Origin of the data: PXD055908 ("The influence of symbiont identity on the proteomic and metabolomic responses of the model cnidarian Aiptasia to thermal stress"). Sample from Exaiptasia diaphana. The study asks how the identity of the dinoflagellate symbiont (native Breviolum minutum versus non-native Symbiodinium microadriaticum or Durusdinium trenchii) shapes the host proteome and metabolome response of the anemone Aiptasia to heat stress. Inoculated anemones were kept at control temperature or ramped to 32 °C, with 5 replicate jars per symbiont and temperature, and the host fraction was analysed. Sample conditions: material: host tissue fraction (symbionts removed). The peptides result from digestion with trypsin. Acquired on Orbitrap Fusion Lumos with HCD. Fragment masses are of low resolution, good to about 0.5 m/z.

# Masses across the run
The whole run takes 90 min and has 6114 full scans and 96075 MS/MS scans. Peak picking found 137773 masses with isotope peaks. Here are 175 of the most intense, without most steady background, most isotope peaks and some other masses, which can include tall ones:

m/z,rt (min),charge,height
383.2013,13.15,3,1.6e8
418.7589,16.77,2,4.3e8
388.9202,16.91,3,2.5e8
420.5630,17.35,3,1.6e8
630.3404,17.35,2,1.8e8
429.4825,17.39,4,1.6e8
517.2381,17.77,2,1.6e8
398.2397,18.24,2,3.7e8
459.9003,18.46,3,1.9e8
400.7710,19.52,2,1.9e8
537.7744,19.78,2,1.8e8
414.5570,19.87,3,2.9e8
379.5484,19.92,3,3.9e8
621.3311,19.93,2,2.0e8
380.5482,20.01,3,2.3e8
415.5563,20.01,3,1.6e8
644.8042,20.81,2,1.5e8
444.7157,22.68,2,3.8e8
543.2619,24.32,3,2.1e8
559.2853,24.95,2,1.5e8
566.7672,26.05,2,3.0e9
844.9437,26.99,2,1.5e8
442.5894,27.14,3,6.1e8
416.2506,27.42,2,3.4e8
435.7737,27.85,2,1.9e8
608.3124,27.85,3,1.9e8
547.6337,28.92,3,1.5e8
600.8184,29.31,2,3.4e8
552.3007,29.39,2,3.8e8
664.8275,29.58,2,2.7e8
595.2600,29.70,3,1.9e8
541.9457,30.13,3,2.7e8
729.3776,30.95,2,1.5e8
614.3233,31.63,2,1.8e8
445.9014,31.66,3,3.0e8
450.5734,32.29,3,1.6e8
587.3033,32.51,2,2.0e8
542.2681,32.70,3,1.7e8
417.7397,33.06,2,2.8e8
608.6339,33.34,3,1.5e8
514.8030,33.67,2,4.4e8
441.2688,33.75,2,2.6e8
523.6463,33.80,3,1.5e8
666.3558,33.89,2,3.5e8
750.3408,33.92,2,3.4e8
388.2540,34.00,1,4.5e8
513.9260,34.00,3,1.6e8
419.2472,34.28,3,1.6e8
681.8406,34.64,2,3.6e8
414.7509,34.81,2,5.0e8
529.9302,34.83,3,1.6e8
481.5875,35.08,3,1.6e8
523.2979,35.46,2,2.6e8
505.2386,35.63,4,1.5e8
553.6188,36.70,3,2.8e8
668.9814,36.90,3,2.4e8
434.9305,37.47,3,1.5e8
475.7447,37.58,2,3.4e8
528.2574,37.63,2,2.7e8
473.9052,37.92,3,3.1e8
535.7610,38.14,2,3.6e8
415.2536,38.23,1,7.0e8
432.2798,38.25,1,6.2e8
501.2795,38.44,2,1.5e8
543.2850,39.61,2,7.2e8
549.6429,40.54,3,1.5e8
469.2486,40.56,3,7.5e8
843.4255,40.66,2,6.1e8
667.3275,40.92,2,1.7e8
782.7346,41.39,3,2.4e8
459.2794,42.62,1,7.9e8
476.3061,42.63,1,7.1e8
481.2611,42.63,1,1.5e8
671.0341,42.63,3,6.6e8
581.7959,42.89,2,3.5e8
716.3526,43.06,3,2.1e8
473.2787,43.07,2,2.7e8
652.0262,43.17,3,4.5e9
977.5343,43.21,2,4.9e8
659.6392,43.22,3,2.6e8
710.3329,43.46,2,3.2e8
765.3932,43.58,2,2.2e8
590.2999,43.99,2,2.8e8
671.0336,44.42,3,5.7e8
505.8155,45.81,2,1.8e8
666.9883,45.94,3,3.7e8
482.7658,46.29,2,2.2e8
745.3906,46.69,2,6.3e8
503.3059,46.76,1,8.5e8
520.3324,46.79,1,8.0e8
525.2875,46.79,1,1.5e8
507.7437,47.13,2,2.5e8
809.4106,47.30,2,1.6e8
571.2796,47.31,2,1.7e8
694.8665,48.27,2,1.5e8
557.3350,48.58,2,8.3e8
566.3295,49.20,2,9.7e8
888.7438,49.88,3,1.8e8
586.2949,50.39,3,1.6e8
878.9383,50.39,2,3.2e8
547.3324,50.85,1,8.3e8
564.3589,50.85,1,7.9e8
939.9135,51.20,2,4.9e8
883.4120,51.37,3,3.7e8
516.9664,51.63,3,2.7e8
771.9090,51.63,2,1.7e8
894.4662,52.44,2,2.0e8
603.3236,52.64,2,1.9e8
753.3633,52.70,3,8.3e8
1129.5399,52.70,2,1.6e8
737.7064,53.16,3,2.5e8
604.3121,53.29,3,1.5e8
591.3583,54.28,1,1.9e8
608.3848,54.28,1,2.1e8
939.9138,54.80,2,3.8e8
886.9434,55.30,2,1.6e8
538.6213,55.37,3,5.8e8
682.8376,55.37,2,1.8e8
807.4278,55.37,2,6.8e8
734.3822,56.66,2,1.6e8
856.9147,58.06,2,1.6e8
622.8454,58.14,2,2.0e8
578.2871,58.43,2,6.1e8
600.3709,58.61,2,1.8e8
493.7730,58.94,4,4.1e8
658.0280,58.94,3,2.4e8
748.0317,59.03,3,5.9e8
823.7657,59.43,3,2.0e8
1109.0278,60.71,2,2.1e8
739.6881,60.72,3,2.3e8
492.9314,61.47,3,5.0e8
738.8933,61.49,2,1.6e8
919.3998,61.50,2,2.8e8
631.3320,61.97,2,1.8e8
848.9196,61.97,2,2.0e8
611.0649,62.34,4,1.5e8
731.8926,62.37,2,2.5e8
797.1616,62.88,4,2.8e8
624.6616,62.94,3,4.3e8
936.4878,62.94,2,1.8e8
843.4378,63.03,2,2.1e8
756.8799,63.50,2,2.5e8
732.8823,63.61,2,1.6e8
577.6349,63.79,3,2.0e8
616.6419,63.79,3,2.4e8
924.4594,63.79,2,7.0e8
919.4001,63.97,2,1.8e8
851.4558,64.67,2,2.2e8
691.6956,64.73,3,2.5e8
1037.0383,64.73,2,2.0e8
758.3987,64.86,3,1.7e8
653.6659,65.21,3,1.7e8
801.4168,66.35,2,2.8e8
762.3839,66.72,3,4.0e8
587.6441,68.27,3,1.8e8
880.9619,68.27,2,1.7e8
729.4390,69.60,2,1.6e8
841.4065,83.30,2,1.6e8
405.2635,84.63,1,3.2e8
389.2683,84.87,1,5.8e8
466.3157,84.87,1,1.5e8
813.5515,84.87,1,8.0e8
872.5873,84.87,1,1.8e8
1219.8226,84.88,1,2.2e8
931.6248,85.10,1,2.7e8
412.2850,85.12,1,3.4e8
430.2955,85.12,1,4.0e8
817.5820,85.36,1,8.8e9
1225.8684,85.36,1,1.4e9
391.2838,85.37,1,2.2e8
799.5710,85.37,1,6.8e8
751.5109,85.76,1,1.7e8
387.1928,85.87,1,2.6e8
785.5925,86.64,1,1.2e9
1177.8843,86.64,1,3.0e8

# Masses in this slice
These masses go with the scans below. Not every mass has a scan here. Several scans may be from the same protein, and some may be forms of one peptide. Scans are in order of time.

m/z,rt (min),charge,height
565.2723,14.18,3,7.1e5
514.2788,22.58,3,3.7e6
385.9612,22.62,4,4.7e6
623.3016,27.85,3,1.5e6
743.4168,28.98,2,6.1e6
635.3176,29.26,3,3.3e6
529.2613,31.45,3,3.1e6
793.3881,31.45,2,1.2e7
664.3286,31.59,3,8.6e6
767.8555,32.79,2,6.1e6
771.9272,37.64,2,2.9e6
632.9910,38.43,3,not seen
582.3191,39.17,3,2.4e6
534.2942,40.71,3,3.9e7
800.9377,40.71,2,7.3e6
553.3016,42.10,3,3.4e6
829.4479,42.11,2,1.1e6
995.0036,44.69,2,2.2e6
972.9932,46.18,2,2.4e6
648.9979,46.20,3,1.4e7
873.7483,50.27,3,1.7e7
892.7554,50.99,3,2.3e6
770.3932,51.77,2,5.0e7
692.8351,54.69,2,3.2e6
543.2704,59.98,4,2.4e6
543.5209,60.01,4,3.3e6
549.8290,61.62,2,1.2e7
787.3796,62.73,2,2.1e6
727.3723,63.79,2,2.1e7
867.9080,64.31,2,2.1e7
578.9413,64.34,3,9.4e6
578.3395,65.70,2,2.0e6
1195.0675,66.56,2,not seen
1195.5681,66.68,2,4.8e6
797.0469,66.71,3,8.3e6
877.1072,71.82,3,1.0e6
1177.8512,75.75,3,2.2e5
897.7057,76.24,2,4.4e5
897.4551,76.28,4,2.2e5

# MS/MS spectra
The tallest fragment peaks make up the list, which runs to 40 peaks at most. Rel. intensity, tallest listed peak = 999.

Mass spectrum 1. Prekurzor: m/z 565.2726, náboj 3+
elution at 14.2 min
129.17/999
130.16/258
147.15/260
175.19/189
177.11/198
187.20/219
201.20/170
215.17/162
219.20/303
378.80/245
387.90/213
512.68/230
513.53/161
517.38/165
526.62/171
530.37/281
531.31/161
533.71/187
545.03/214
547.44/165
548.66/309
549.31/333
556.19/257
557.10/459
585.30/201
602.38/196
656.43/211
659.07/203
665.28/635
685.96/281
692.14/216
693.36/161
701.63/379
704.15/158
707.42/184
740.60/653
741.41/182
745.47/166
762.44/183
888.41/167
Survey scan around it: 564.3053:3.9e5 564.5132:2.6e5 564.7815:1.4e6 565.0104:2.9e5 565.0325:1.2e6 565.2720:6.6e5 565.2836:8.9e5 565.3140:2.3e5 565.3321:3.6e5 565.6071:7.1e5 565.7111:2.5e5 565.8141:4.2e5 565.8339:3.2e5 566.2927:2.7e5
Candidate: ITPAHDHNDYAVGQR, probability 0.90
Ion assignments: y13(2+) 740.60, y5 or y9(2+) 530.37, a2 187.20, y12(2+) 692.14, y11(2+) 656.43, y1 175.19, b2 215.17

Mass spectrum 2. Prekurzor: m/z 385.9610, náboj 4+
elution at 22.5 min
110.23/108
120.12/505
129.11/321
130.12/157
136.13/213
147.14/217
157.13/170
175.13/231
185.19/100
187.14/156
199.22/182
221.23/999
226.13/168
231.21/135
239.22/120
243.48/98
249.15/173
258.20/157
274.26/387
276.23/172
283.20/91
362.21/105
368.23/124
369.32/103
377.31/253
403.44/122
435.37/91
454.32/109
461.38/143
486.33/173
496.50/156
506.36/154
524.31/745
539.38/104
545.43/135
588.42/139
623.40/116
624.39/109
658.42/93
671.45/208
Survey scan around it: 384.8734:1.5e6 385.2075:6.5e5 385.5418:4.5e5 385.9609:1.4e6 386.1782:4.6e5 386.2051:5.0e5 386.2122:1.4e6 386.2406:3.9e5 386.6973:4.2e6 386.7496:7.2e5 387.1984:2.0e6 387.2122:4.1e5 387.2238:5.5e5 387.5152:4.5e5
Candidate: ILTHPGAIDHPDVR, probability 0.90
Ion assignments: y2 274.26, y1 175.13, a2 199.22, y4 486.33, y1-H2O 157.13, y5 623.40, immonium H 110.23

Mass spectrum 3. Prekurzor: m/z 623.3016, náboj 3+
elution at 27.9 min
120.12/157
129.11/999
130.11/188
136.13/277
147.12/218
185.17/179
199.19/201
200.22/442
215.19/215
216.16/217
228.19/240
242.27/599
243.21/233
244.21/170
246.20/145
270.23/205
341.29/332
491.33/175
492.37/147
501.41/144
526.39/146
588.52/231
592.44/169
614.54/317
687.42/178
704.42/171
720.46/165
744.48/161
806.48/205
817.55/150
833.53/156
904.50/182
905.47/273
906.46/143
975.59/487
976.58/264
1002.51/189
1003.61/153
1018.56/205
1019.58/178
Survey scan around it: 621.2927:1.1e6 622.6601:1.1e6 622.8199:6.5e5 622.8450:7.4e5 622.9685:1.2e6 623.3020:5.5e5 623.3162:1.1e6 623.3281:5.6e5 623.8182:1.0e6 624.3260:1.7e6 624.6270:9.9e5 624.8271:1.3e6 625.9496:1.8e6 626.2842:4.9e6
Candidate: none found

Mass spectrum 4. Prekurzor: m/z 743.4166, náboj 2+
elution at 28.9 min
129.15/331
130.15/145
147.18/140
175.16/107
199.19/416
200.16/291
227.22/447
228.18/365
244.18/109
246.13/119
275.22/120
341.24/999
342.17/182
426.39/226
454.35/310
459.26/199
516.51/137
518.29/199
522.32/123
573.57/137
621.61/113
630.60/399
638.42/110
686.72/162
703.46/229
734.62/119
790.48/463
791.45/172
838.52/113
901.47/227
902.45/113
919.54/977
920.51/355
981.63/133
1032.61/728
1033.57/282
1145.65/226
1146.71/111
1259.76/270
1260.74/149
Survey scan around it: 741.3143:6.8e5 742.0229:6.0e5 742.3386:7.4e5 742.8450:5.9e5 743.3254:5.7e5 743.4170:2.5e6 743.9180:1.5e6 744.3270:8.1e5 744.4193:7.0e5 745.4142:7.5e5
Candidate: ILNLIESGKNEGAK, probability 0.99
Ion assignments: b3 341.24, y9 919.54, y10 1032.61, y8 790.48, b2 227.22, a2 199.19, y12(2+) 630.60, y9+i 920.51, y1-H2O 129.15, b4 454.35, y10+i 1033.57, y12 1259.76, y7 703.46, y9-H2O 901.47, a4 426.39, y11 1145.65, y5 518.29, y8+i 791.45, y12+i 1260.74, y1 147.18, y11(2+) 573.57, y3 275.22, p-H2O(2+) 734.62, y12-H2O(2+) 621.61, y11+i 1146.71

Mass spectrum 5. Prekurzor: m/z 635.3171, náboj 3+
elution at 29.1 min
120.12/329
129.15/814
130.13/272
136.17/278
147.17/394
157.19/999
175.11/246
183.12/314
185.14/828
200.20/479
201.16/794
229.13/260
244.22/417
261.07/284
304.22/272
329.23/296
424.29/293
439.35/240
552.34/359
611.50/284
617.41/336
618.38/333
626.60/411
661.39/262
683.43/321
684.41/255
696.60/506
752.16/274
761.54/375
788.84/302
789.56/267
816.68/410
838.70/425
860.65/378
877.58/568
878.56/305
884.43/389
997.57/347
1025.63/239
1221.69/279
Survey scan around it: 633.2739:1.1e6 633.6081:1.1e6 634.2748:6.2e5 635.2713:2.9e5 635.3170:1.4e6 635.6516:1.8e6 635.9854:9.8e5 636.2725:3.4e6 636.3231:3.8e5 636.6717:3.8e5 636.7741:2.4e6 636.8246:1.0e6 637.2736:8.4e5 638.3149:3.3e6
Candidate: ALAQEAVDDNPEVKYNK, probability 0.99
Ion assignments: a2 157.19, b2 185.14, y1-H2O 129.15, y7 877.58, y12(2+) 696.60, y2-NH3 244.22, y1 147.17, y15(2+) 860.65, y4 552.34, b7 683.43, y7+i 878.56, y3 424.29, y10(2+) 611.50, y2 261.07, y10 1221.69, immonium Y 136.17, y13-H2O(2+) 752.16, y7(2+) 439.35

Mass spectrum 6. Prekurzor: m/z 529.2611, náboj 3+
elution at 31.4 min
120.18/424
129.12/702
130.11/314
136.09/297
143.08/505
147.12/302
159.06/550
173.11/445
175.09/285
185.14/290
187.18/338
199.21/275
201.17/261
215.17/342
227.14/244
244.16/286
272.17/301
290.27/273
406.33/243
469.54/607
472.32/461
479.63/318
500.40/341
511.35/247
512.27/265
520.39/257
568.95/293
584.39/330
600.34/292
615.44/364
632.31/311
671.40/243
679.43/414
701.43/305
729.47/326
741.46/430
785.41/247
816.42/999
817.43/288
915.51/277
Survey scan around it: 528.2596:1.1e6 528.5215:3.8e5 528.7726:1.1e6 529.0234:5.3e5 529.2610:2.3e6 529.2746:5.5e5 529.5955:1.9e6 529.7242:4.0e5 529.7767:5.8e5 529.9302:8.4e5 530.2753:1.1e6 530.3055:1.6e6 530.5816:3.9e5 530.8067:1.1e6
Candidate: SALAQEAVDDNPEVK, probability 0.99
Ion assignments: y7 816.42, y1-H2O 129.12, b2 159.06, y4 472.32, y6 701.43, y1 147.12, b3 272.17, b6 600.34, y7+i 817.43, a3 244.16, y8 915.51, b7 671.40

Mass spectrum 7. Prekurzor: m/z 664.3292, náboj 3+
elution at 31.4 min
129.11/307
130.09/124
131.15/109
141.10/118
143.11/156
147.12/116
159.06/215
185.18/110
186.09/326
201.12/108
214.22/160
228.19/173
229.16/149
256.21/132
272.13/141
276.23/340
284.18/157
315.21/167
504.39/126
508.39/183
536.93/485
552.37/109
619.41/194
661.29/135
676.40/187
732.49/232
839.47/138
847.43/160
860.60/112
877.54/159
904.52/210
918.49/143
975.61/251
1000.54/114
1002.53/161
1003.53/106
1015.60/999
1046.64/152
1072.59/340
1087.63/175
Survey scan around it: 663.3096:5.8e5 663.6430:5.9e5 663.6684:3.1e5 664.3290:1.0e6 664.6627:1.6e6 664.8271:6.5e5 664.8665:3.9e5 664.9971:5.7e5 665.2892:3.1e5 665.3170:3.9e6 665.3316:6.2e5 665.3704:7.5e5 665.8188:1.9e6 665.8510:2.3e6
Against scan 5, this peptide measures about 87.04 Da heavier. Recurring here: scan 5's y1, y4, y7 and y15(2+). Moved by the same mass: scan 5's b2 to 272.13 (b3 here).
Candidate: SALAQEAVDDNPEVKYNK, probability 0.90
Ion assignments: y1-H2O 129.11, b2 159.06, a4 315.21, y7 877.54, b3 272.13, y11(2+) 661.29, b2-H2O 141.10, y1 147.12, b10 1000.54, y15(2+) 860.60, y4 552.37

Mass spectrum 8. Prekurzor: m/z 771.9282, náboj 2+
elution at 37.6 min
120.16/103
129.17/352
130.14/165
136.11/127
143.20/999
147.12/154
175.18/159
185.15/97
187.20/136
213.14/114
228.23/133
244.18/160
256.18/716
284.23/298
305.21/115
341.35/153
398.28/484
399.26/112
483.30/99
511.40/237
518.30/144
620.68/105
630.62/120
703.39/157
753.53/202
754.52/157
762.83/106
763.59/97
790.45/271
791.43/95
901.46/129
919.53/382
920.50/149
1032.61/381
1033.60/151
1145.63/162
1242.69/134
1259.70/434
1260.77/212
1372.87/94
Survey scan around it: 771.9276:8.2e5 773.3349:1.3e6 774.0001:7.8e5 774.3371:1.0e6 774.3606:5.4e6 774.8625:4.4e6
Relative to scan 4, this peptide measures about 57.02 Da heavier. Recurring here: scan 4's y5, y7, y8, y9, y10, y11, y12 and y12(2+). Moved by the same mass: that scan's b2 to 284.23, b3 to 398.28, b4 to 511.40.
Candidate: [+57.0215]-ILNLIESGKNEGAK, probability 0.80
Ion assignments: a1 143.20, a2 256.18, b3 398.28, y12 1259.70, y9 919.53, y10 1032.61, y1-H2O 129.17, b2 284.23, y8 790.45, b4 511.40, y12+i 1260.77, b6 753.53, y11 1145.63, y7 703.39, y1 147.12, y10+i 1033.60, y9+i 920.50, y5 518.30, y12-NH3 1242.69, y9-H2O 901.46, y12(2+) 630.62, b3+i 399.26, p-H2O(2+) 762.83, a4 483.30, y8+i 791.43, y13 1372.87

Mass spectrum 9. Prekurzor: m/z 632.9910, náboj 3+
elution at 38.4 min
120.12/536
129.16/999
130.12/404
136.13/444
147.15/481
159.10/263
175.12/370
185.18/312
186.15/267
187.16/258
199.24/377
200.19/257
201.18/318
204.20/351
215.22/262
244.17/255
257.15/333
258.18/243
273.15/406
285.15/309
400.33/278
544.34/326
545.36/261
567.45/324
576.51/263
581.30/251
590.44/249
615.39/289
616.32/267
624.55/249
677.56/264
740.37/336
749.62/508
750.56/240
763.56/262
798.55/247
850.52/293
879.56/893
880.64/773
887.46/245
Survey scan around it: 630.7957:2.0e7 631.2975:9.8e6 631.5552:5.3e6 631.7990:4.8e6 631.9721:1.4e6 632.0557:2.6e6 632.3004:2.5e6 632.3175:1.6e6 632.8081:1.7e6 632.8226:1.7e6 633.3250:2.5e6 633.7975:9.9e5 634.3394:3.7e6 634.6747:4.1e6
Candidate: HFDPEFVREPVPGSVGK, probability 0.90
Ion assignments: y1-H2O 129.16, immonium F 120.12, y14(2+) 749.62, y1 147.15, y2 204.20, y8 740.37, a2 257.15, y6 544.34, b2 285.15, b3 400.33, b11(2+) 677.56

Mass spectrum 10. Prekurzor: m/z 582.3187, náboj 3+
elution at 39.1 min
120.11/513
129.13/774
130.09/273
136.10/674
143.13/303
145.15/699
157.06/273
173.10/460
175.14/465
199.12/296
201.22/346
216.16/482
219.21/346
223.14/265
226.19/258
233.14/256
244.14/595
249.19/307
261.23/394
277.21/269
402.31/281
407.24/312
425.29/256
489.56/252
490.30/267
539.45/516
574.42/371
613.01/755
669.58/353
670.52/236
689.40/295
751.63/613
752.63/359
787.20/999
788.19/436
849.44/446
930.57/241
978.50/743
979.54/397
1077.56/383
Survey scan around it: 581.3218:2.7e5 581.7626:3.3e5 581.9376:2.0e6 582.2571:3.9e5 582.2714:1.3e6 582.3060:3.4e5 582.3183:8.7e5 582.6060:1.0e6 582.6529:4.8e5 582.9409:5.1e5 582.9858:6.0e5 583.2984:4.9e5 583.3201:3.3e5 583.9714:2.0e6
Candidate: TAAESNLKNVTLELGGK, probability 0.90
Ion assignments: y15(2+) 787.20, y1-H2O 129.13, a2 145.15, y14(2+) 751.63, b3 244.14, a3 216.16, b2 173.10, y3 261.23, b6 574.42, b3-H2O 226.19, y9 930.57

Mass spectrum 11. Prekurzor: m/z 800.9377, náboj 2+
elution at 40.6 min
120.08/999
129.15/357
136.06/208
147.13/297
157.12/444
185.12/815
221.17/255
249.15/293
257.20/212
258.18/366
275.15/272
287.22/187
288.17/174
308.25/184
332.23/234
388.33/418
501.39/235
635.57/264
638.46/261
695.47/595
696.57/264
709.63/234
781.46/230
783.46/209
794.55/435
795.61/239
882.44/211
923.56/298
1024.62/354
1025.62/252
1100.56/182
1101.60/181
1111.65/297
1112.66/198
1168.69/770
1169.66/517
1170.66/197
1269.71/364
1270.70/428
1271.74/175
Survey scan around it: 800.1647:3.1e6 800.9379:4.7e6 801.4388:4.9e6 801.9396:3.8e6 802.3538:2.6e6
Candidate: IAFTGSTEVGHIIQK, probability 0.99
Ion assignments: immonium F 120.08, b2 185.12, y11 1168.69, y6 695.47, y11+i 1169.66, a2 157.12, y7 794.55, y3 388.33, y2-NH3 258.18, y12 1269.71, y1-H2O 129.15, y9 1024.62, y8 923.56, y1 147.13, y10 1111.65, y2 275.15, y12(2+) 635.57, y6+i 696.57, y5 638.46, y9+i 1025.62, y7+i 795.61, y4 501.39, b3 332.23, y2-H2O 257.20, y10+i 1112.66, b11 1100.56

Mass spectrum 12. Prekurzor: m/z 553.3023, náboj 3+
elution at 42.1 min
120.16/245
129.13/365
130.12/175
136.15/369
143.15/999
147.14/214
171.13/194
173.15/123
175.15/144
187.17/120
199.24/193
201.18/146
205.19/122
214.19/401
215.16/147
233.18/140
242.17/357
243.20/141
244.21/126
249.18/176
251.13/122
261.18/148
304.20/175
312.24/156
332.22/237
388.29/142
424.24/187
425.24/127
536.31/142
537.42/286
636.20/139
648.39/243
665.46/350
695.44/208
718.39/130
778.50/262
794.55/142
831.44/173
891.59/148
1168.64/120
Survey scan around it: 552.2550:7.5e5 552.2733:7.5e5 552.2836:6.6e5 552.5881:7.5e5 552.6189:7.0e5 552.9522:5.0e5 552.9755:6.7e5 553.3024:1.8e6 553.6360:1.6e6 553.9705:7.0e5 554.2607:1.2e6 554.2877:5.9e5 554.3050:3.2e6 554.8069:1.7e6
Relative to scan 11, the neutral mass is about 57.02 Da heavier. The peaks in common include scan 11's y1, y3, y6, y7 and y11. Shifted by that mass: that scan's b2 to 242.17.
Candidate: [+57.0215]-IAFTGSTEVGHIIQK, probability 0.70
Ion assignments: a1 143.15, a2 214.19, y1-H2O 129.13, b2 242.17, immonium F 120.16, y1 147.14, y6 695.44, b1 171.13, y3 388.29, y7 794.55, b12(2+) 636.20, y4(2+) 251.13, y11 1168.64

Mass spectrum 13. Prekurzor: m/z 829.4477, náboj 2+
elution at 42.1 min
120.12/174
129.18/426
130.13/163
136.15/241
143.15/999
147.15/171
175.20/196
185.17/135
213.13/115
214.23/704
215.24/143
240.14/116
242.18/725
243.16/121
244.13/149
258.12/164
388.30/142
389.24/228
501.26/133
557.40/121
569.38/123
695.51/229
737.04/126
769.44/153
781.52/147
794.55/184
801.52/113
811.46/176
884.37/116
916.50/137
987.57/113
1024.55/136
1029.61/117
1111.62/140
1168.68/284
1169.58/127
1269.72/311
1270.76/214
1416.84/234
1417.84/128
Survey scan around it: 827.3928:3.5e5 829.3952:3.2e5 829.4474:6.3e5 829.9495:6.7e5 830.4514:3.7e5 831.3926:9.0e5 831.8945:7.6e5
Relative to scan 11, the neutral mass is about 57.02 Da heavier. The peaks in common include that scan's y3, y4, y6, y7, y9, y10, y11 and y12. Shifted by that mass: that scan's b2 to 242.18, b3 to 389.24.
Candidate: [+57.0215]-IAFTGSTEVGHIIQK, probability 0.65
Ion assignments: a1 143.15, b2 242.18, a2 214.23, y1-H2O 129.18, y12 1269.72, y11 1168.68, y13 1416.84, y6 695.51, b3 389.24, y7 794.55, immonium F 120.12, y1 147.15, y2-NH3 258.12, y3 388.30, y10 1111.62, y9 1024.55, y4 501.26, y13+i 1417.84, y11+i 1169.58

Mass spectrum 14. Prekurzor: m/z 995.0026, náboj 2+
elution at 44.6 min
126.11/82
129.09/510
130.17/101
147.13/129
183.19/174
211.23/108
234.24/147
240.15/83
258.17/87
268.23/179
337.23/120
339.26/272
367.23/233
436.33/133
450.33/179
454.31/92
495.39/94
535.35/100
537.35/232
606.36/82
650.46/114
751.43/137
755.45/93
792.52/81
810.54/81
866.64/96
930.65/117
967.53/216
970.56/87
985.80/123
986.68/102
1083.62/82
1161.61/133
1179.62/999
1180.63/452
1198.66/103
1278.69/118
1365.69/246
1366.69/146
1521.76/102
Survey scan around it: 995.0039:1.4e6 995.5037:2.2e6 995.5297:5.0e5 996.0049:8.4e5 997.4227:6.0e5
Candidate: [+42.0106]-SKPIGVSVPDSETLSSESK, probability 0.98
Ion assignments: y11 1179.62, y1-H2O 129.09, y11+i 1180.63, y13 1365.69, y5 537.35, y9 967.53, y4 or b4-H2O 450.33, y2 234.24, y13+i 1366.69, y7 751.43, y11-H2O 1161.61, y1 147.13, b3-H2O 337.23, y12 1278.69, y18(2+) 930.65, y6 650.46, y15 1521.76, y17(2+) 866.64, b9(2+) 454.31, b2 258.17, b2-H2O 240.15, b6-H2O 606.36, b8-H2O 792.52, b8 810.54

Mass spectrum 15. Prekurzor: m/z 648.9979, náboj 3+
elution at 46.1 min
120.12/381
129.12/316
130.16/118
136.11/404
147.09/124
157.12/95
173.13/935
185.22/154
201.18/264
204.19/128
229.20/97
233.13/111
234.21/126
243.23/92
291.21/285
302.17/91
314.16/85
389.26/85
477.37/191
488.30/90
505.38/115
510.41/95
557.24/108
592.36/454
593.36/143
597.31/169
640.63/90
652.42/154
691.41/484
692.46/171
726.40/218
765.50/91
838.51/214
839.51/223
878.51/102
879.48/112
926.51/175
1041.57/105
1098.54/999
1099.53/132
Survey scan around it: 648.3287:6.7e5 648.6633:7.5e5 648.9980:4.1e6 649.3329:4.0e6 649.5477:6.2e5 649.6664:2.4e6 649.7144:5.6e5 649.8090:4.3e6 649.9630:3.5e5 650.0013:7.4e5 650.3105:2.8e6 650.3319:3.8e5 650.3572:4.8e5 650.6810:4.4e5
Candidate: YNKVFINNNFVDSVSGK, probability 0.99
Ion assignments: y7 691.41, y6 592.36, immonium Y 136.11, immonium F 120.12, y1-H2O 129.12, y3 291.21, y8 838.51, y5 or a4 477.37, y7+i 692.46, b5 652.42, y6+i 593.36, y2 204.19, y1 147.09, b4 505.38, b7 879.48, b6 765.50, b4-NH3 or b8-H2O(2+) 488.30, b3-NH3 389.26

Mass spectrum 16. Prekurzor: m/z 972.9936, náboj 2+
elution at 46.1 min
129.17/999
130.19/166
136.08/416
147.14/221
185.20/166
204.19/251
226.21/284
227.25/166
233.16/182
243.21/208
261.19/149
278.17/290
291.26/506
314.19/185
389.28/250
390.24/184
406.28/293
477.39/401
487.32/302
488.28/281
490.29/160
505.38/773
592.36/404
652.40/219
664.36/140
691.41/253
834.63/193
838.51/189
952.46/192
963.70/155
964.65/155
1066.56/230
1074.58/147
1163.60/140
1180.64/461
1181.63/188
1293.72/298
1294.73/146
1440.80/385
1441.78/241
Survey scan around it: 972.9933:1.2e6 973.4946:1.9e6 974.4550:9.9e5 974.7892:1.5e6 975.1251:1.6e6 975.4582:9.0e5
Same neutral mass as scan 15, in a different charge state and at about the same time. The peaks in common include that scan's b4, b5, y1, y2, y3, y6, y7 and y8.
Candidate: YNKVFINNNFVDSVSGK, probability 0.99
Ion assignments: y1-H2O 129.17, b4 505.38, y3 291.26, y11 1180.64, y6 592.36, y5 477.39, y13 1440.80, b4-H2O 487.32, y12 1293.72, b3 406.28, b2 278.17, y7 691.41, y2 204.19, b3-NH3 389.28, y13+i 1441.78, y10 1066.56, y1 147.14, b5 652.40, y15(2+) 834.63, y9 952.46, y8 838.51, y11+i 1181.63, b2-NH3 261.19, y12+i 1294.73, y11-NH3 1163.60

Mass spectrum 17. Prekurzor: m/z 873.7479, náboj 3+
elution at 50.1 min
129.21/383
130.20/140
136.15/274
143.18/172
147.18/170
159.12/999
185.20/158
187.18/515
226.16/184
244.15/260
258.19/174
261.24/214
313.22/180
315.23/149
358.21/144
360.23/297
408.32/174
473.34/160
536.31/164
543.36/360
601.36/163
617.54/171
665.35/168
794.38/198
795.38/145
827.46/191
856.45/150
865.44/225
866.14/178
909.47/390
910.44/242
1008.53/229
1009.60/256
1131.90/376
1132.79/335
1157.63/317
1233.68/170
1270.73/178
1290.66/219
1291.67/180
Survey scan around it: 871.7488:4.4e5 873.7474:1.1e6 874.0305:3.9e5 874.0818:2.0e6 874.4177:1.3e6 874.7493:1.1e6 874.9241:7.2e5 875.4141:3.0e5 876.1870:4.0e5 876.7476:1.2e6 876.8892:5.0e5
Candidate: SVGNPFDLKNEQGPQVDEEQFNK, probability 0.99
Ion assignments: a2 159.12, b2 187.18, y7 909.47, y1-H2O 129.21, y19(2+) 1131.90, b3 244.15, y17(2+) 1009.60, y7+i 910.44, y8 1008.53, y11 1290.66, y2 261.24, y6 794.38, b3-H2O 226.16, y11+i 1291.67, y3 408.32, y10(2+) 617.54, y1 147.18, y10 1233.68, y5 665.35, y4 536.31, b11(2+) 601.36, b4 358.21

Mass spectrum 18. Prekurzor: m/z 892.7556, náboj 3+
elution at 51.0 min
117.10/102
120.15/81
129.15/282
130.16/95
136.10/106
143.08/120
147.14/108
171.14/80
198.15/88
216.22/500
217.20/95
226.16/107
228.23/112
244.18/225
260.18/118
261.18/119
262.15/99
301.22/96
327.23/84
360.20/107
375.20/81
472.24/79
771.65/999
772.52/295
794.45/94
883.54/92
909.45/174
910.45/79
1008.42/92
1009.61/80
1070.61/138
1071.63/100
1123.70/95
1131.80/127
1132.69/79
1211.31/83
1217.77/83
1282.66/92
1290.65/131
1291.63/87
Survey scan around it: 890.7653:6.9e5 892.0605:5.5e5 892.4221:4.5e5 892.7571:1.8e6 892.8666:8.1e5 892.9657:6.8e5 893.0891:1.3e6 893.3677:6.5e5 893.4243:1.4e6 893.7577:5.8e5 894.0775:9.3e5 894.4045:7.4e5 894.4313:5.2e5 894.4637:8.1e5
Compared with scan 17, the neutral mass is about 57.02 Da heavier. The peaks in common include that scan's y1, y2, y6, y7, y8, y11 and y19(2+). Moved by the same mass: scan 17's b2 to 244.18, b3 to 301.22.
Candidate: [+57.0215]-SVGNPFDLKNEQGPQVDEEQFNK, probability 0.70
Ion assignments: a2 216.22, y1-H2O 129.15, b2 244.18, y7 909.45, y11 1290.65, y19(2+) 1131.80, y2 261.18, y1 147.14, b2-H2O 226.16, a1 117.10, b3 301.22, y6 794.45, y8 1008.42, y11+i 1291.63, immonium F 120.15, y7+i 910.45

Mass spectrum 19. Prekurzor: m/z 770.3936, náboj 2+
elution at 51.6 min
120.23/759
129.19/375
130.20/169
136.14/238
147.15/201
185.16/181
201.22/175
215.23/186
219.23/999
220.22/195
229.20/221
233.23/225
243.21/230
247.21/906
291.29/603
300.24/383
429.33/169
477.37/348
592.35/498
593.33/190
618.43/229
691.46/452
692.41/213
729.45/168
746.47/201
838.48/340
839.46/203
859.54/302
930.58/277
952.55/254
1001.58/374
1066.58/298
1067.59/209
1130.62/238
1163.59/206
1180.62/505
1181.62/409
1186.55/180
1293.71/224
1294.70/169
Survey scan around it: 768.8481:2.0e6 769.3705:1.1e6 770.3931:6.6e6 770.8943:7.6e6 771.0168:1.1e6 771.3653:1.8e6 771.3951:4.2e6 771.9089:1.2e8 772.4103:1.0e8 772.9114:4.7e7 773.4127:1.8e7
Compared with scan 15, this peptide measures about 405.20 Da lighter. The peaks in common include that scan's y1, y3, y6, y7 and y8. Moved by the same mass: that scan's b5 to 247.21 (b2 here).
Candidate: VFINNNFVDSVSGK, probability 0.99
Ion assignments: a2 219.23, b2 247.21, immonium F 120.23, y3 291.29, y11 1180.62, y6 592.35, y7 691.46, y11+i 1181.62, y1-H2O 129.19, y5 477.37, y8 838.48, y10 1066.58, b8-H2O 930.58, y9 952.55, y12 1293.71, b2-H2O 229.20, y7+i 692.41, y10+i 1067.59, y11-NH3 1163.59, y8+i 839.46, y1 147.15, y6+i 593.33, y12+i 1294.70

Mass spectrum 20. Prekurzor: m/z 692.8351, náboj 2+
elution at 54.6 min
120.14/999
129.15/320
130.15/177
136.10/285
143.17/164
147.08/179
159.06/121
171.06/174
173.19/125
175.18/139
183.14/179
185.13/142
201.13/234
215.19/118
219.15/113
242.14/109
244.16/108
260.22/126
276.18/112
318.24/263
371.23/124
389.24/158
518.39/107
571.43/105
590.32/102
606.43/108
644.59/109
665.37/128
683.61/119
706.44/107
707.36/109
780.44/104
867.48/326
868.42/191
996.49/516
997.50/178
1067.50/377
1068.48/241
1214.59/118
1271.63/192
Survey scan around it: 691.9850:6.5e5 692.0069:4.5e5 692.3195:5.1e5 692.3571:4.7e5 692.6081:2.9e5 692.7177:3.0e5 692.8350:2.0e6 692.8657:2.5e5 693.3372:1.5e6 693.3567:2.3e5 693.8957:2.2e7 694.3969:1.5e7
Candidate: LGFAESDFEEIK, probability 0.99
Ion assignments: immonium F 120.14, y8 996.49, y9 1067.50, y7 867.48, y1-H2O 129.15, b3 318.24, y9+i 1068.48, y11 1271.63, y7+i 868.42, y1 147.08, y8+i 997.50, b2 171.06, a2 143.17, b4 or y3 389.24, y5 665.37, y2 260.22, b4-H2O or y3-H2O 371.23, y10 1214.59, y2-H2O 242.14, y4 or b5 518.39, y6 780.44

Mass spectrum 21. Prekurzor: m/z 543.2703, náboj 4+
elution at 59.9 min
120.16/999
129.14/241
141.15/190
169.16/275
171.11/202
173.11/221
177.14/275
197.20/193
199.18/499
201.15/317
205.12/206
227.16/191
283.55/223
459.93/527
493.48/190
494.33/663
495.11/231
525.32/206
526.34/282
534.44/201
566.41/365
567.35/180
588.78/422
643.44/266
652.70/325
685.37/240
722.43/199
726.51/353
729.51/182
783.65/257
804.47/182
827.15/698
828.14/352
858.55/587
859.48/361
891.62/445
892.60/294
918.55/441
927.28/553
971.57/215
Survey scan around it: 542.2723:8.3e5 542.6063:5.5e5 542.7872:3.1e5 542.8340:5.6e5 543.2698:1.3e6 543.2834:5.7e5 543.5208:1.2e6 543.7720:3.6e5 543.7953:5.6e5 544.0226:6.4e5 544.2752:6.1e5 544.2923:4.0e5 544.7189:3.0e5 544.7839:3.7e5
Candidate: LGFAESDFEEIKTHPFFR, probability 0.90
Ion assignments: immonium F 120.16, y13(2+) 827.15, y15(2+) 927.28, y14(2+) 891.62, y4 566.41, y10(2+) 652.70, y10-H2O(2+) 643.44, y12(2+) 783.65, y5-H2O 685.37, b2 171.11, y6 804.47, y4+i 567.35

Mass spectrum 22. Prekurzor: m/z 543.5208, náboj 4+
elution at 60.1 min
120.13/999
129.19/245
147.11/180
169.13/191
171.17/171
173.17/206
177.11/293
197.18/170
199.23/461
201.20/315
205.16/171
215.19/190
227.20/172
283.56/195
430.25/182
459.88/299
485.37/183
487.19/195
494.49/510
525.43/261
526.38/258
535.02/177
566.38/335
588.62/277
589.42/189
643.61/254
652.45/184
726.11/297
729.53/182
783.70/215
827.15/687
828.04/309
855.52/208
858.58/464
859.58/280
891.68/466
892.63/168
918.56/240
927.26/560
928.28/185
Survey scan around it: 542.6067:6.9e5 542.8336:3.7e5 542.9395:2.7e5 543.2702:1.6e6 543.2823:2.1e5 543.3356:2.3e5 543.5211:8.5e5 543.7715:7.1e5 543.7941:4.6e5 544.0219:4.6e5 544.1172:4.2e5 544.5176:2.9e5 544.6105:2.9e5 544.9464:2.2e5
Candidate: LGFAESDFEEIKTHPFFR as its M+1 isotope, probability 0.90
Ion assignments: immonium F 120.13, y13(2+) 827.15, y15(2+) 927.26, y14(2+) 891.68, y4 566.38, y11(2+) 726.11, y12(2+) 783.70, y10(2+) 652.45, b2 171.17

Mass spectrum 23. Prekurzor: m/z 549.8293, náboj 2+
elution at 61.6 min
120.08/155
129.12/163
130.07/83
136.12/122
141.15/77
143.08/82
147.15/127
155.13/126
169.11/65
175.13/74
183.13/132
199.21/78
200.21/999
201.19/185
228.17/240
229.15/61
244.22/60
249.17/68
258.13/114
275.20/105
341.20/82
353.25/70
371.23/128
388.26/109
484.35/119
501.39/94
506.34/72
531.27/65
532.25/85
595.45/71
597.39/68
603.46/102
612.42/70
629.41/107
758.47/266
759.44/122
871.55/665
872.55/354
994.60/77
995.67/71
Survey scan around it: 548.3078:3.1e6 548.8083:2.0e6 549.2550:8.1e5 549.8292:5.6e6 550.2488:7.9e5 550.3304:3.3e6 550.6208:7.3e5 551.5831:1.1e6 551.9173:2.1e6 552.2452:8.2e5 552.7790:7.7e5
Candidate: NILEQLLQK, probability 0.99
Ion assignments: a2 200.21, y7 871.55, y7+i 872.55, y6 758.47, b2 228.17, y1-H2O 129.12, y3-NH3 371.23, y1 147.15, y6+i 759.44, y4-NH3 484.35, y2-NH3 258.13, y3 388.26, y5 629.41, y2 275.20, y4 501.39, b3 341.20, y5-NH3 612.42

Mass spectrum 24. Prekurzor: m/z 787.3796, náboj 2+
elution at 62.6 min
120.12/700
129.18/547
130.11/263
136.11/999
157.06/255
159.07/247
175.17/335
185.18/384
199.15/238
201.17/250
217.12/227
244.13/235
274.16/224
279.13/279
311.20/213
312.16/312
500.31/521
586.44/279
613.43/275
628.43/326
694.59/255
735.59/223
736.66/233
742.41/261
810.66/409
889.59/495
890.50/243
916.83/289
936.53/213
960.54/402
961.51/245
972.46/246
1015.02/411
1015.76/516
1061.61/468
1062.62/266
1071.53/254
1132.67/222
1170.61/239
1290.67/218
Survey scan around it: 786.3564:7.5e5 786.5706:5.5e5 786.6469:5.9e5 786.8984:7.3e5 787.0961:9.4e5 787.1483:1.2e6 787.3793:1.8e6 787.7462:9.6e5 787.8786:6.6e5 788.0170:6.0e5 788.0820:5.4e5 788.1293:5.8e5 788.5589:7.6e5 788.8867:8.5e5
Candidate: YDYATAFEIPEVR, probability 0.99
Ion assignments: immonium F 120.12, y4 500.31, y7 889.59, y9 1061.61, y8 960.54, y1 175.17, b2 279.13, y5 613.43, y9+i 1062.62, y6 742.41, y1-H2O 157.06, y7+i 890.50, y2 274.16, y10 1132.67

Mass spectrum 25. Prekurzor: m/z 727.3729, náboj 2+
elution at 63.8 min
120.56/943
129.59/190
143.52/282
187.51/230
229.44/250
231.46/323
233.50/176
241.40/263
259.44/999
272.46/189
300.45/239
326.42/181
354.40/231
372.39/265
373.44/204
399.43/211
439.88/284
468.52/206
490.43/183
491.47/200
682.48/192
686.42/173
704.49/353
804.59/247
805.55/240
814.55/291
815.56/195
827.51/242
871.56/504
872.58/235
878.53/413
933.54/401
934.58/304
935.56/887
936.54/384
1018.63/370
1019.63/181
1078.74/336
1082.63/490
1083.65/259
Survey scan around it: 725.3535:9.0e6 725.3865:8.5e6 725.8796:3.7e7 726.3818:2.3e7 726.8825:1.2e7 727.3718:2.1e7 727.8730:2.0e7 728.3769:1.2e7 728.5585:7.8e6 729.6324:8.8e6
Candidate: EEIFGPVM[+15.9949]QIFK, probability 0.90
Ion assignments: y8 935.56, y9 1082.63, y7 878.53, y8+i 936.54, y7(2+) 439.88, b3 372.39, y9+i 1083.65, y8(2+) 468.52, y5 682.48

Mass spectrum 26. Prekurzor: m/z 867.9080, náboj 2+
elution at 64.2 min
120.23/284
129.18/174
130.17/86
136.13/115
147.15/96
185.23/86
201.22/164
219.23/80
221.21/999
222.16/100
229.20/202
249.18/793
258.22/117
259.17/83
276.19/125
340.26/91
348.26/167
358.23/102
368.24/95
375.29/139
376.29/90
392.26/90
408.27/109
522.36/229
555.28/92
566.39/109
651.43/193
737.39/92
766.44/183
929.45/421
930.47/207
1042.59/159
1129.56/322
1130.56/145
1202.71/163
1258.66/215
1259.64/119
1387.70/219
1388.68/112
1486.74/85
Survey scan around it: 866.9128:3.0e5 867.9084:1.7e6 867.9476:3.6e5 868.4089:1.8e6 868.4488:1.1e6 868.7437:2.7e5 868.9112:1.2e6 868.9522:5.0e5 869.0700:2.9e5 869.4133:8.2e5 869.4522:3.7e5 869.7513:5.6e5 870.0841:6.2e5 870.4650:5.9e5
Candidate: TFVEESIYDEFVEK, probability 0.99
Ion assignments: a2 221.21, b2 249.18, y7 929.45, y9 1129.56, immonium F 120.23, y4 522.36, y11 1387.70, y10 1258.66, y7+i 930.47, y5 651.43, y6 766.44, y1-H2O 129.18, b3 348.26, y8 1042.59, y9+i 1130.56, y3 375.29, y2 276.19, y10+i 1259.64, y2-H2O 258.22, immonium Y 136.13, y11+i 1388.68, y3-NH3 358.23, y1 147.15, y12 1486.74

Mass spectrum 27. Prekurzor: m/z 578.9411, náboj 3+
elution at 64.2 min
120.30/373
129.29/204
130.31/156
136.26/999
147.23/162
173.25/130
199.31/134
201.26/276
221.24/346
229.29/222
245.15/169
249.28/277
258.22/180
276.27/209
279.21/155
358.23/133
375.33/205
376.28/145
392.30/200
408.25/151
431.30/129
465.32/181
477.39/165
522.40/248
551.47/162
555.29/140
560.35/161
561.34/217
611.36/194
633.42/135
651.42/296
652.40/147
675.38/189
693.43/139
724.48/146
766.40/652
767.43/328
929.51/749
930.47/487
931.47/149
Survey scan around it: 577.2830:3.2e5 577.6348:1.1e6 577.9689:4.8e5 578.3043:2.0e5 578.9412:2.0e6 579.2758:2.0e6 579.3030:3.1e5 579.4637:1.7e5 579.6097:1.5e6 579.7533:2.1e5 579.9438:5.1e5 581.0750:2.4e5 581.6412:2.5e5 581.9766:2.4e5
Same neutral mass as scan 26, in a different charge state and at about the same time. The peaks in common include scan 26's b2, y1, y2, y3, y4, y5, y6 and y7.
Candidate: TFVEESIYDEFVEK, probability 0.99
Ion assignments: immonium Y 136.26, y7 929.51, y6 766.40, y7+i 930.47, immonium F 120.30, a2 221.24, y6+i 767.43, y5 651.42, b2 249.28, y4 522.40, y2 276.27, y3 375.33, y1-H2O 129.29, b6-H2O 675.38, y7(2+) 465.32, y2-H2O 258.22, b4 477.39, y1 147.23, y5+i 652.40, b6 693.43, y5-H2O 633.42

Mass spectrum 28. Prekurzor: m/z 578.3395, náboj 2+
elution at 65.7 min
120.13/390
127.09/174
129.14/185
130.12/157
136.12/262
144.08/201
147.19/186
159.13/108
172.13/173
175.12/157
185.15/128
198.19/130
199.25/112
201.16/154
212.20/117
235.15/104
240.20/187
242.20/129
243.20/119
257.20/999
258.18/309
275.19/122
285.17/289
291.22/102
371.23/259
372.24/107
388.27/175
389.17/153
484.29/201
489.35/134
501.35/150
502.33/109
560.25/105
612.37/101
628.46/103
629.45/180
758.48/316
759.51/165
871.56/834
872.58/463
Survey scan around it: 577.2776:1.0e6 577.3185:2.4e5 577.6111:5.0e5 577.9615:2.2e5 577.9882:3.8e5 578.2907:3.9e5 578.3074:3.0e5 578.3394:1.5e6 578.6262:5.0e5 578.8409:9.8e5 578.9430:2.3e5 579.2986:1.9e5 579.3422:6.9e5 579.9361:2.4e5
Against scan 23, this peptide measures about 57.02 Da heavier. The peaks in common include scan 23's y1, y2, y3, y4, y5, y6 and y7. Moved by the same mass: that scan's b2 to 285.17.
Candidate: [+57.0215]-NILEQLLQK, probability 0.90
Ion assignments: a2 257.20, y7 871.56, y7+i 872.58, y6 758.48, b2 285.17, y3-NH3 371.23, a1 144.08, y1 147.19, y1-H2O 129.14, y5 629.45, y3 388.27, b1 172.13, y6+i 759.51, y4 501.35, y2 275.19, y5-NH3 612.37

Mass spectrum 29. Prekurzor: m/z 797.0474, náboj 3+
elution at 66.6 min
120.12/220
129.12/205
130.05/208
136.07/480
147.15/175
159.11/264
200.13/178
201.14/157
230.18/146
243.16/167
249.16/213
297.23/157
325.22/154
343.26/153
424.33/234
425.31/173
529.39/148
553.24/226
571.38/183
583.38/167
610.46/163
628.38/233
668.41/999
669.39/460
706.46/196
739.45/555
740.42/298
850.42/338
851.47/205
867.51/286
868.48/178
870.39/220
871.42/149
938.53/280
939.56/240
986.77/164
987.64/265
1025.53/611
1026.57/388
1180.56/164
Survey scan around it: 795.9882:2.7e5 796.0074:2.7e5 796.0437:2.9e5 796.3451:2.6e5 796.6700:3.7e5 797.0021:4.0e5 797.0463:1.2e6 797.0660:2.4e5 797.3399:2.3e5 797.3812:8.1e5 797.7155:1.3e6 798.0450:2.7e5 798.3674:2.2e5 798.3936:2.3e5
Candidate: AGTIWVNC[+57.0215]YDALSAQAPFGGYK, probability 0.99
Ion assignments: y6 668.41, y10 1025.53, y7 739.45, immonium Y 136.07, y6+i 669.39, y10+i 1026.57, y7+i 740.42, y8 867.51, y9 938.53, immonium W 159.11, y4 424.33, b6 628.38, y5-H2O 553.24, immonium F 120.12, b2 129.12, y5 571.38, y8+i 868.48, y1 147.15, b10 1180.56, b6-H2O 610.46, b4-H2O 325.22, b4 343.26, b5 529.39, b3 230.18

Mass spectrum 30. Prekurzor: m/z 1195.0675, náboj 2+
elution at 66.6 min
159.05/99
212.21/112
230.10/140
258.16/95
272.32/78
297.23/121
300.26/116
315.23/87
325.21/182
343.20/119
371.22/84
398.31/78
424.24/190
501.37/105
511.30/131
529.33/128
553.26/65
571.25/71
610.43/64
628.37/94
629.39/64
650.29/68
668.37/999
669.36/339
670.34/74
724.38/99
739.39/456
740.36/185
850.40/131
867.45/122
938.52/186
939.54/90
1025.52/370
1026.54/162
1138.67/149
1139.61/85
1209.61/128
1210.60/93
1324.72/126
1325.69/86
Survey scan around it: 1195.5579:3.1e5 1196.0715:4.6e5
The same neutral mass as scan 29, in a different charge state and at about the same time. Shared peaks include scan 29's b6, y4, y5, y6, y7, y8, y9 and y10.
Candidate: AGTIWVNC[+57.0215]YDALSAQAPFGGYK, probability 0.99
Ion assignments: y6 668.37, y7 739.39, y10 1025.52, y6+i 669.36, y4 424.24, y9 938.52, y7+i 740.36, b4-H2O 325.21, y10+i 1026.54, y11 1138.67, b3 230.10, y8-NH3 850.40, b5-H2O 511.30, b5 529.33, y12 1209.61, y13 1324.72, y8 867.45, b4 343.20, b3-H2O 212.21, a5 501.37, immonium W 159.05, b7-H2O 724.38, b6 628.37, y12+i 1210.60, y9+i 939.54, a4 315.23, y13+i 1325.69, y11+i 1139.61, y5 571.25, y6-H2O 650.29, y5-H2O 553.26, b6-H2O 610.43

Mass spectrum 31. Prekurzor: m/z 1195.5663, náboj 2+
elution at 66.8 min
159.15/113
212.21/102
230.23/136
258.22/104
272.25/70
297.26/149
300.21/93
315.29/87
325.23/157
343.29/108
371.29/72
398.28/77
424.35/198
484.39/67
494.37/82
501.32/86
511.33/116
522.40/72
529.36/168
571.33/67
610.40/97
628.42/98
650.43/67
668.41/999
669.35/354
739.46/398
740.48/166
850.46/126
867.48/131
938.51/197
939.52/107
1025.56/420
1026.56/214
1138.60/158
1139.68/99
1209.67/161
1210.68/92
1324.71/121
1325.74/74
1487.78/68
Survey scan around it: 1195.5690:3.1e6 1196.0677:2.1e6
Candidate: AGTIWVNC[+57.0215]YDALSAQAPFGGYK as its M+1 isotope, probability 0.98
Ion assignments: y6 668.41, y10 1025.56, y7 739.46, y6+i 669.35, y10+i 1026.56, y4 424.35, y9 938.51, b5 529.36, y7+i 740.48, y12 1209.67, y11 1138.60, b4-H2O 325.23, b3 230.23, y8 867.48, y8-NH3 850.46, y13 1324.71, b5-H2O 511.33, immonium W 159.15, b4 343.29, y9+i 939.52, b3-H2O 212.21, y11+i 1139.68, b6 628.42, b6-H2O 610.40, y12+i 1210.68, a4 315.29, a5 501.32, y13+i 1325.74, y14 1487.78, y5 571.33, y6-H2O 650.43

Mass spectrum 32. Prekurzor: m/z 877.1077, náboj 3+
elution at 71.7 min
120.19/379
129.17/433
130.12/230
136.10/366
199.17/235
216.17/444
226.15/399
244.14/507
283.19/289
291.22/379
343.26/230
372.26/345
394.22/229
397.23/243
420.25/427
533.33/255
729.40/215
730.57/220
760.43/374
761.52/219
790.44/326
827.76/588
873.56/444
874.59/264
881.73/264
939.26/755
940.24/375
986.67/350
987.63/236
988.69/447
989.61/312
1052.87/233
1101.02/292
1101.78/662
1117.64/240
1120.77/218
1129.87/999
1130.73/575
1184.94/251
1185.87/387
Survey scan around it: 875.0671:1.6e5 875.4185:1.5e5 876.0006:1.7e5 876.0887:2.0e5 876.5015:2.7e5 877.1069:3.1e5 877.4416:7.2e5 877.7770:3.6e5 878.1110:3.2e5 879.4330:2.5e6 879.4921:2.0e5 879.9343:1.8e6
Candidate: NEQGPQVDEEQFNKILNLIESGK, probability 0.99
Ion assignments: y20(2+) 1129.87, y16(2+) 939.26, b2 244.14, y17(2+) 988.69, a2 216.17, y8 873.56, y1-H2O 129.17, y4 420.25, b2-H2O 226.15, immonium F 120.19, y3 291.22, y7 760.43, y9 986.67, b3 372.26, y19(2+) 1101.02, y8+i 874.59, y15(2+) 881.73, y5 533.33, y9+i 987.63, y18(2+) 1052.87, y7+i 761.52, y20-H2O(2+) 1120.77

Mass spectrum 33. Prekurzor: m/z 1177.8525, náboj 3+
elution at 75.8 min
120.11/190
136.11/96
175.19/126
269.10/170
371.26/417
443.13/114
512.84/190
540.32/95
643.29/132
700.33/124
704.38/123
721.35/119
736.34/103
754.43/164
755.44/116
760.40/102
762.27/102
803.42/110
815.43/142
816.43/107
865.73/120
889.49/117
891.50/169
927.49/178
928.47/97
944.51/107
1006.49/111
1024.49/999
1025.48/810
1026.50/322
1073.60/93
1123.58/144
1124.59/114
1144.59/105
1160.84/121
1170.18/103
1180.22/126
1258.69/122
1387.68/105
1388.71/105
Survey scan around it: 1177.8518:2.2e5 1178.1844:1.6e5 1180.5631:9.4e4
Candidate: SADSNFVSASVDDPDDAFVGFTYVPPSEETLHD as its M+1 isotope, probability 0.60
Ion assignments: y9 1024.49, y9+i 1025.48, immonium F 120.11, y9(2+) 512.84, y8 927.49, b15(2+) 754.43, y10 1123.58, b7-NH3 704.38, b7 721.35, y10+i 1124.59, y9-H2O 1006.49, y12 1387.68, y12+i 1388.71, y8+i 928.47, immonium Y 136.11

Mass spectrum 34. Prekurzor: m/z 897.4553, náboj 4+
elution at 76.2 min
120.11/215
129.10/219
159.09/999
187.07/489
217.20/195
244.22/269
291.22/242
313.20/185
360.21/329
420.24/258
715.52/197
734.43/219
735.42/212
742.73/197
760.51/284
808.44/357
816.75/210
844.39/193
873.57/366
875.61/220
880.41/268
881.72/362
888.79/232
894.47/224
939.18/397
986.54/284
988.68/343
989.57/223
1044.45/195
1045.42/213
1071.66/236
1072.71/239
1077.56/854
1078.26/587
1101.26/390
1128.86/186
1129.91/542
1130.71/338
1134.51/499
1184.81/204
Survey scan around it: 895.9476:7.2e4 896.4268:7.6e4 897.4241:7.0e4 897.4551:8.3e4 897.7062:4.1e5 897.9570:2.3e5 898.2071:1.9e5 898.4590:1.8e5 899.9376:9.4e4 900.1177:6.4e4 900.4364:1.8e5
Relative to scan 32, the neutral mass is about 957.49 Da heavier. Recurring here: that scan's y7, y8, y9, y15(2+), y16(2+), y17(2+), y19(2+) and y20(2+).
Candidate: SVGNPFDLKNEQGPQVDEEQFNKILNLIESGK, probability 0.99
Ion assignments: a2 159.09, y28(3+) 1077.56, y20(2+) 1129.91, y30(3+) 1134.51, b2 187.07, y16(2+) 939.18, y19(2+) 1101.26, y8 873.57, y15(2+) 881.72, y17(2+) 988.68, y7 760.51, y9 986.54, b3 244.22, y4 420.24, y3 291.22, b10 1072.71, y19(3+) 734.43, y1-H2O 129.10, immonium F 120.11, y21-H2O(2+) 1184.81, b14(2+) 742.73

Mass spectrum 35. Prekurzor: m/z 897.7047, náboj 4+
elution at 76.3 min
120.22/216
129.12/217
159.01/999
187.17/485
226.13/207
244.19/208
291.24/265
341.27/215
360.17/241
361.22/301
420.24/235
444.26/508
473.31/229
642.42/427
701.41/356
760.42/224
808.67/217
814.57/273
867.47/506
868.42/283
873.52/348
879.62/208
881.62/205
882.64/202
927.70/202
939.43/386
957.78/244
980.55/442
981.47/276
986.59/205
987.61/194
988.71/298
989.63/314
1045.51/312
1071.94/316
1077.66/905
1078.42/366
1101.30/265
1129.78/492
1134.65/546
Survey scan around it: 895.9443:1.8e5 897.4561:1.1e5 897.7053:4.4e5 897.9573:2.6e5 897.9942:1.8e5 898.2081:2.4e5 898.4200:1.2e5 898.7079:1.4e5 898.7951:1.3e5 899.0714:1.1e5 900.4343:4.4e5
Candidate: SVGNPFDLKNEQGPQVDEEQFNKILNLIESGK as its M+1 isotope, probability 0.80
Ion assignments: a2 159.01, y28(3+) 1077.66, y30(3+) 1134.65, y20(2+) 1129.78, b2 187.17, y16(2+) 939.43, y8 873.52, y17(2+) 988.71, y19(2+) 1101.30, y3 291.24, y25(3+) 957.78, y4 420.24, y7 760.42, y1-H2O 129.12, immonium F 120.22, b4-NH3 341.27, b3 244.19, b3-H2O 226.13, y9 986.59, y15(2+) 881.62

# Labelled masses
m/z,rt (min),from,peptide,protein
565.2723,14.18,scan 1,ITPAHDHNDYAVGQR,Valine--tRNA ligase (A0A913YCG2)
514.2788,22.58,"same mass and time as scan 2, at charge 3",ILTHPGAIDHPDVR,Uncharacterized protein (A0A913WUZ6)
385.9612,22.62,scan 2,ILTHPGAIDHPDVR,Uncharacterized protein (A0A913WUZ6)
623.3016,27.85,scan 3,unlabelled,-
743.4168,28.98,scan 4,ILNLIESGKNEGAK,aldehyde dehydrogenase (NAD(+)) (A0A913Y8K8)
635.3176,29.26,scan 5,ALAQEAVDDNPEVKYNK,aldehyde dehydrogenase (NAD(+)) (A0A913Y8K8)
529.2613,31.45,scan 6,SALAQEAVDDNPEVK,aldehyde dehydrogenase (NAD(+)) (A0A913Y8K8)
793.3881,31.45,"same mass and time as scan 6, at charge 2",SALAQEAVDDNPEVK,aldehyde dehydrogenase (NAD(+)) (A0A913Y8K8)
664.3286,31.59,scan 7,SALAQEAVDDNPEVKYNK,aldehyde dehydrogenase (NAD(+)) (A0A913Y8K8)
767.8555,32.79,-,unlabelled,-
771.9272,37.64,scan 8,[+57.0215]-ILNLIESGKNEGAK (uncertain),"aldehyde dehydrogenase (NAD(+)) (A0A913Y8K8), if the peptide is right"
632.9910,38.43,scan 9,HFDPEFVREPVPGSVGK,Uncharacterized protein (A0A913WUZ6)
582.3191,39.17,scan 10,TAAESNLKNVTLELGGK,aldehyde dehydrogenase (NAD(+)) (A0A913Y8K8)
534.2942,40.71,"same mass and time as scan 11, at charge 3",IAFTGSTEVGHIIQK,aldehyde dehydrogenase (NAD(+)) (A0A913Y8K8)
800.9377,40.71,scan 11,IAFTGSTEVGHIIQK,aldehyde dehydrogenase (NAD(+)) (A0A913Y8K8)
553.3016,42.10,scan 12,[+57.0215]-IAFTGSTEVGHIIQK (uncertain),"aldehyde dehydrogenase (NAD(+)) (A0A913Y8K8), if the peptide is right"
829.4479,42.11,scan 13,[+57.0215]-IAFTGSTEVGHIIQK (uncertain),"aldehyde dehydrogenase (NAD(+)) (A0A913Y8K8), if the peptide is right"
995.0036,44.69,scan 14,[+42.0106]-SKPIGVSVPDSETLSSESK,Uncharacterized protein (A0A913WUZ6)
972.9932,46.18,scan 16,YNKVFINNNFVDSVSGK,aldehyde dehydrogenase (NAD(+)) (A0A913Y8K8)
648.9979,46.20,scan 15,YNKVFINNNFVDSVSGK,aldehyde dehydrogenase (NAD(+)) (A0A913Y8K8)
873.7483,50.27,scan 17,SVGNPFDLKNEQGPQVDEEQFNK,aldehyde dehydrogenase (NAD(+)) (A0A913Y8K8)
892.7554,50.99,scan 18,[+57.0215]-SVGNPFDLKNEQGPQVDEEQFNK (uncertain),"aldehyde dehydrogenase (NAD(+)) (A0A913Y8K8), if the peptide is right"
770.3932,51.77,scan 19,VFINNNFVDSVSGK,aldehyde dehydrogenase (NAD(+)) (A0A913Y8K8)
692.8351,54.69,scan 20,LGFAESDFEEIK,Uncharacterized protein (A0A913WUZ6)
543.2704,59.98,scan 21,LGFAESDFEEIKTHPFFR,Uncharacterized protein (A0A913WUZ6)
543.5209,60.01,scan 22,LGFAESDFEEIKTHPFFR as its M+1 isotope,Uncharacterized protein (A0A913WUZ6)
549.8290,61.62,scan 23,NILEQLLQK,Uncharacterized protein (A0A913WUZ6)
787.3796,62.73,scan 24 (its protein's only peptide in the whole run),YDYATAFEIPEVR,Uncharacterized protein (A0A913Y8N3) (rests on one peptide)
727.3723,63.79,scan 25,EEIFGPVM[+15.9949]QIFK,aldehyde dehydrogenase (NAD(+)) (A0A913Y8K8)
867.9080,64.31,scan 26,TFVEESIYDEFVEK,aldehyde dehydrogenase (NAD(+)) (A0A913Y8K8)
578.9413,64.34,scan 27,TFVEESIYDEFVEK,aldehyde dehydrogenase (NAD(+)) (A0A913Y8K8)
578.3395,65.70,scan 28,[+57.0215]-NILEQLLQK,Uncharacterized protein (A0A913WUZ6)
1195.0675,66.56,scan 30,AGTIWVNC[+57.0215]YDALSAQAPFGGYK,aldehyde dehydrogenase (NAD(+)) (A0A913Y8K8)
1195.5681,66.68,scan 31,AGTIWVNC[+57.0215]YDALSAQAPFGGYK as its M+1 isotope,aldehyde dehydrogenase (NAD(+)) (A0A913Y8K8)
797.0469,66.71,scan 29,AGTIWVNC[+57.0215]YDALSAQAPFGGYK,aldehyde dehydrogenase (NAD(+)) (A0A913Y8K8)
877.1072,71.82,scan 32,NEQGPQVDEEQFNKILNLIESGK,aldehyde dehydrogenase (NAD(+)) (A0A913Y8K8)
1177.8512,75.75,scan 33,SADSNFVSASVDDPDDAFVGFTYVPPSEETLHD as its M+1 isotope (uncertain),"Uncharacterized protein (A0A913WUZ6), if the peptide is right"
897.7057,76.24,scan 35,SVGNPFDLKNEQGPQVDEEQFNKILNLIESGK as its M+1 isotope (uncertain),"aldehyde dehydrogenase (NAD(+)) (A0A913Y8K8), if the peptide is right"
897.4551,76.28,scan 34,SVGNPFDLKNEQGPQVDEEQFNKILNLIESGK,aldehyde dehydrogenase (NAD(+)) (A0A913Y8K8)

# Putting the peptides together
- Scans 2, 9, 14, 20, 21, 22, 23 and 28: 6 peptides of Uncharacterized protein (A0A913WUZ6). These scans cover residues 2-20, 94-107, 385-393, 399-416 and 444-460 of its 493 residues. Scan 33 may belong here too.
- Scans 4, 5, 6, 7, 10, 11, 15, 16, 17, 19, 25, 26, 27, 29, 30, 31, 32 and 34: 14 peptides of aldehyde dehydrogenase (NAD(+)) (A0A913Y8K8). These scans cover residues 28-59, 265-296, 332-345, 354-390, 422-433 and 472-493 of its 524 residues. Scans 8, 12, 13, 18 and 35 may belong here too.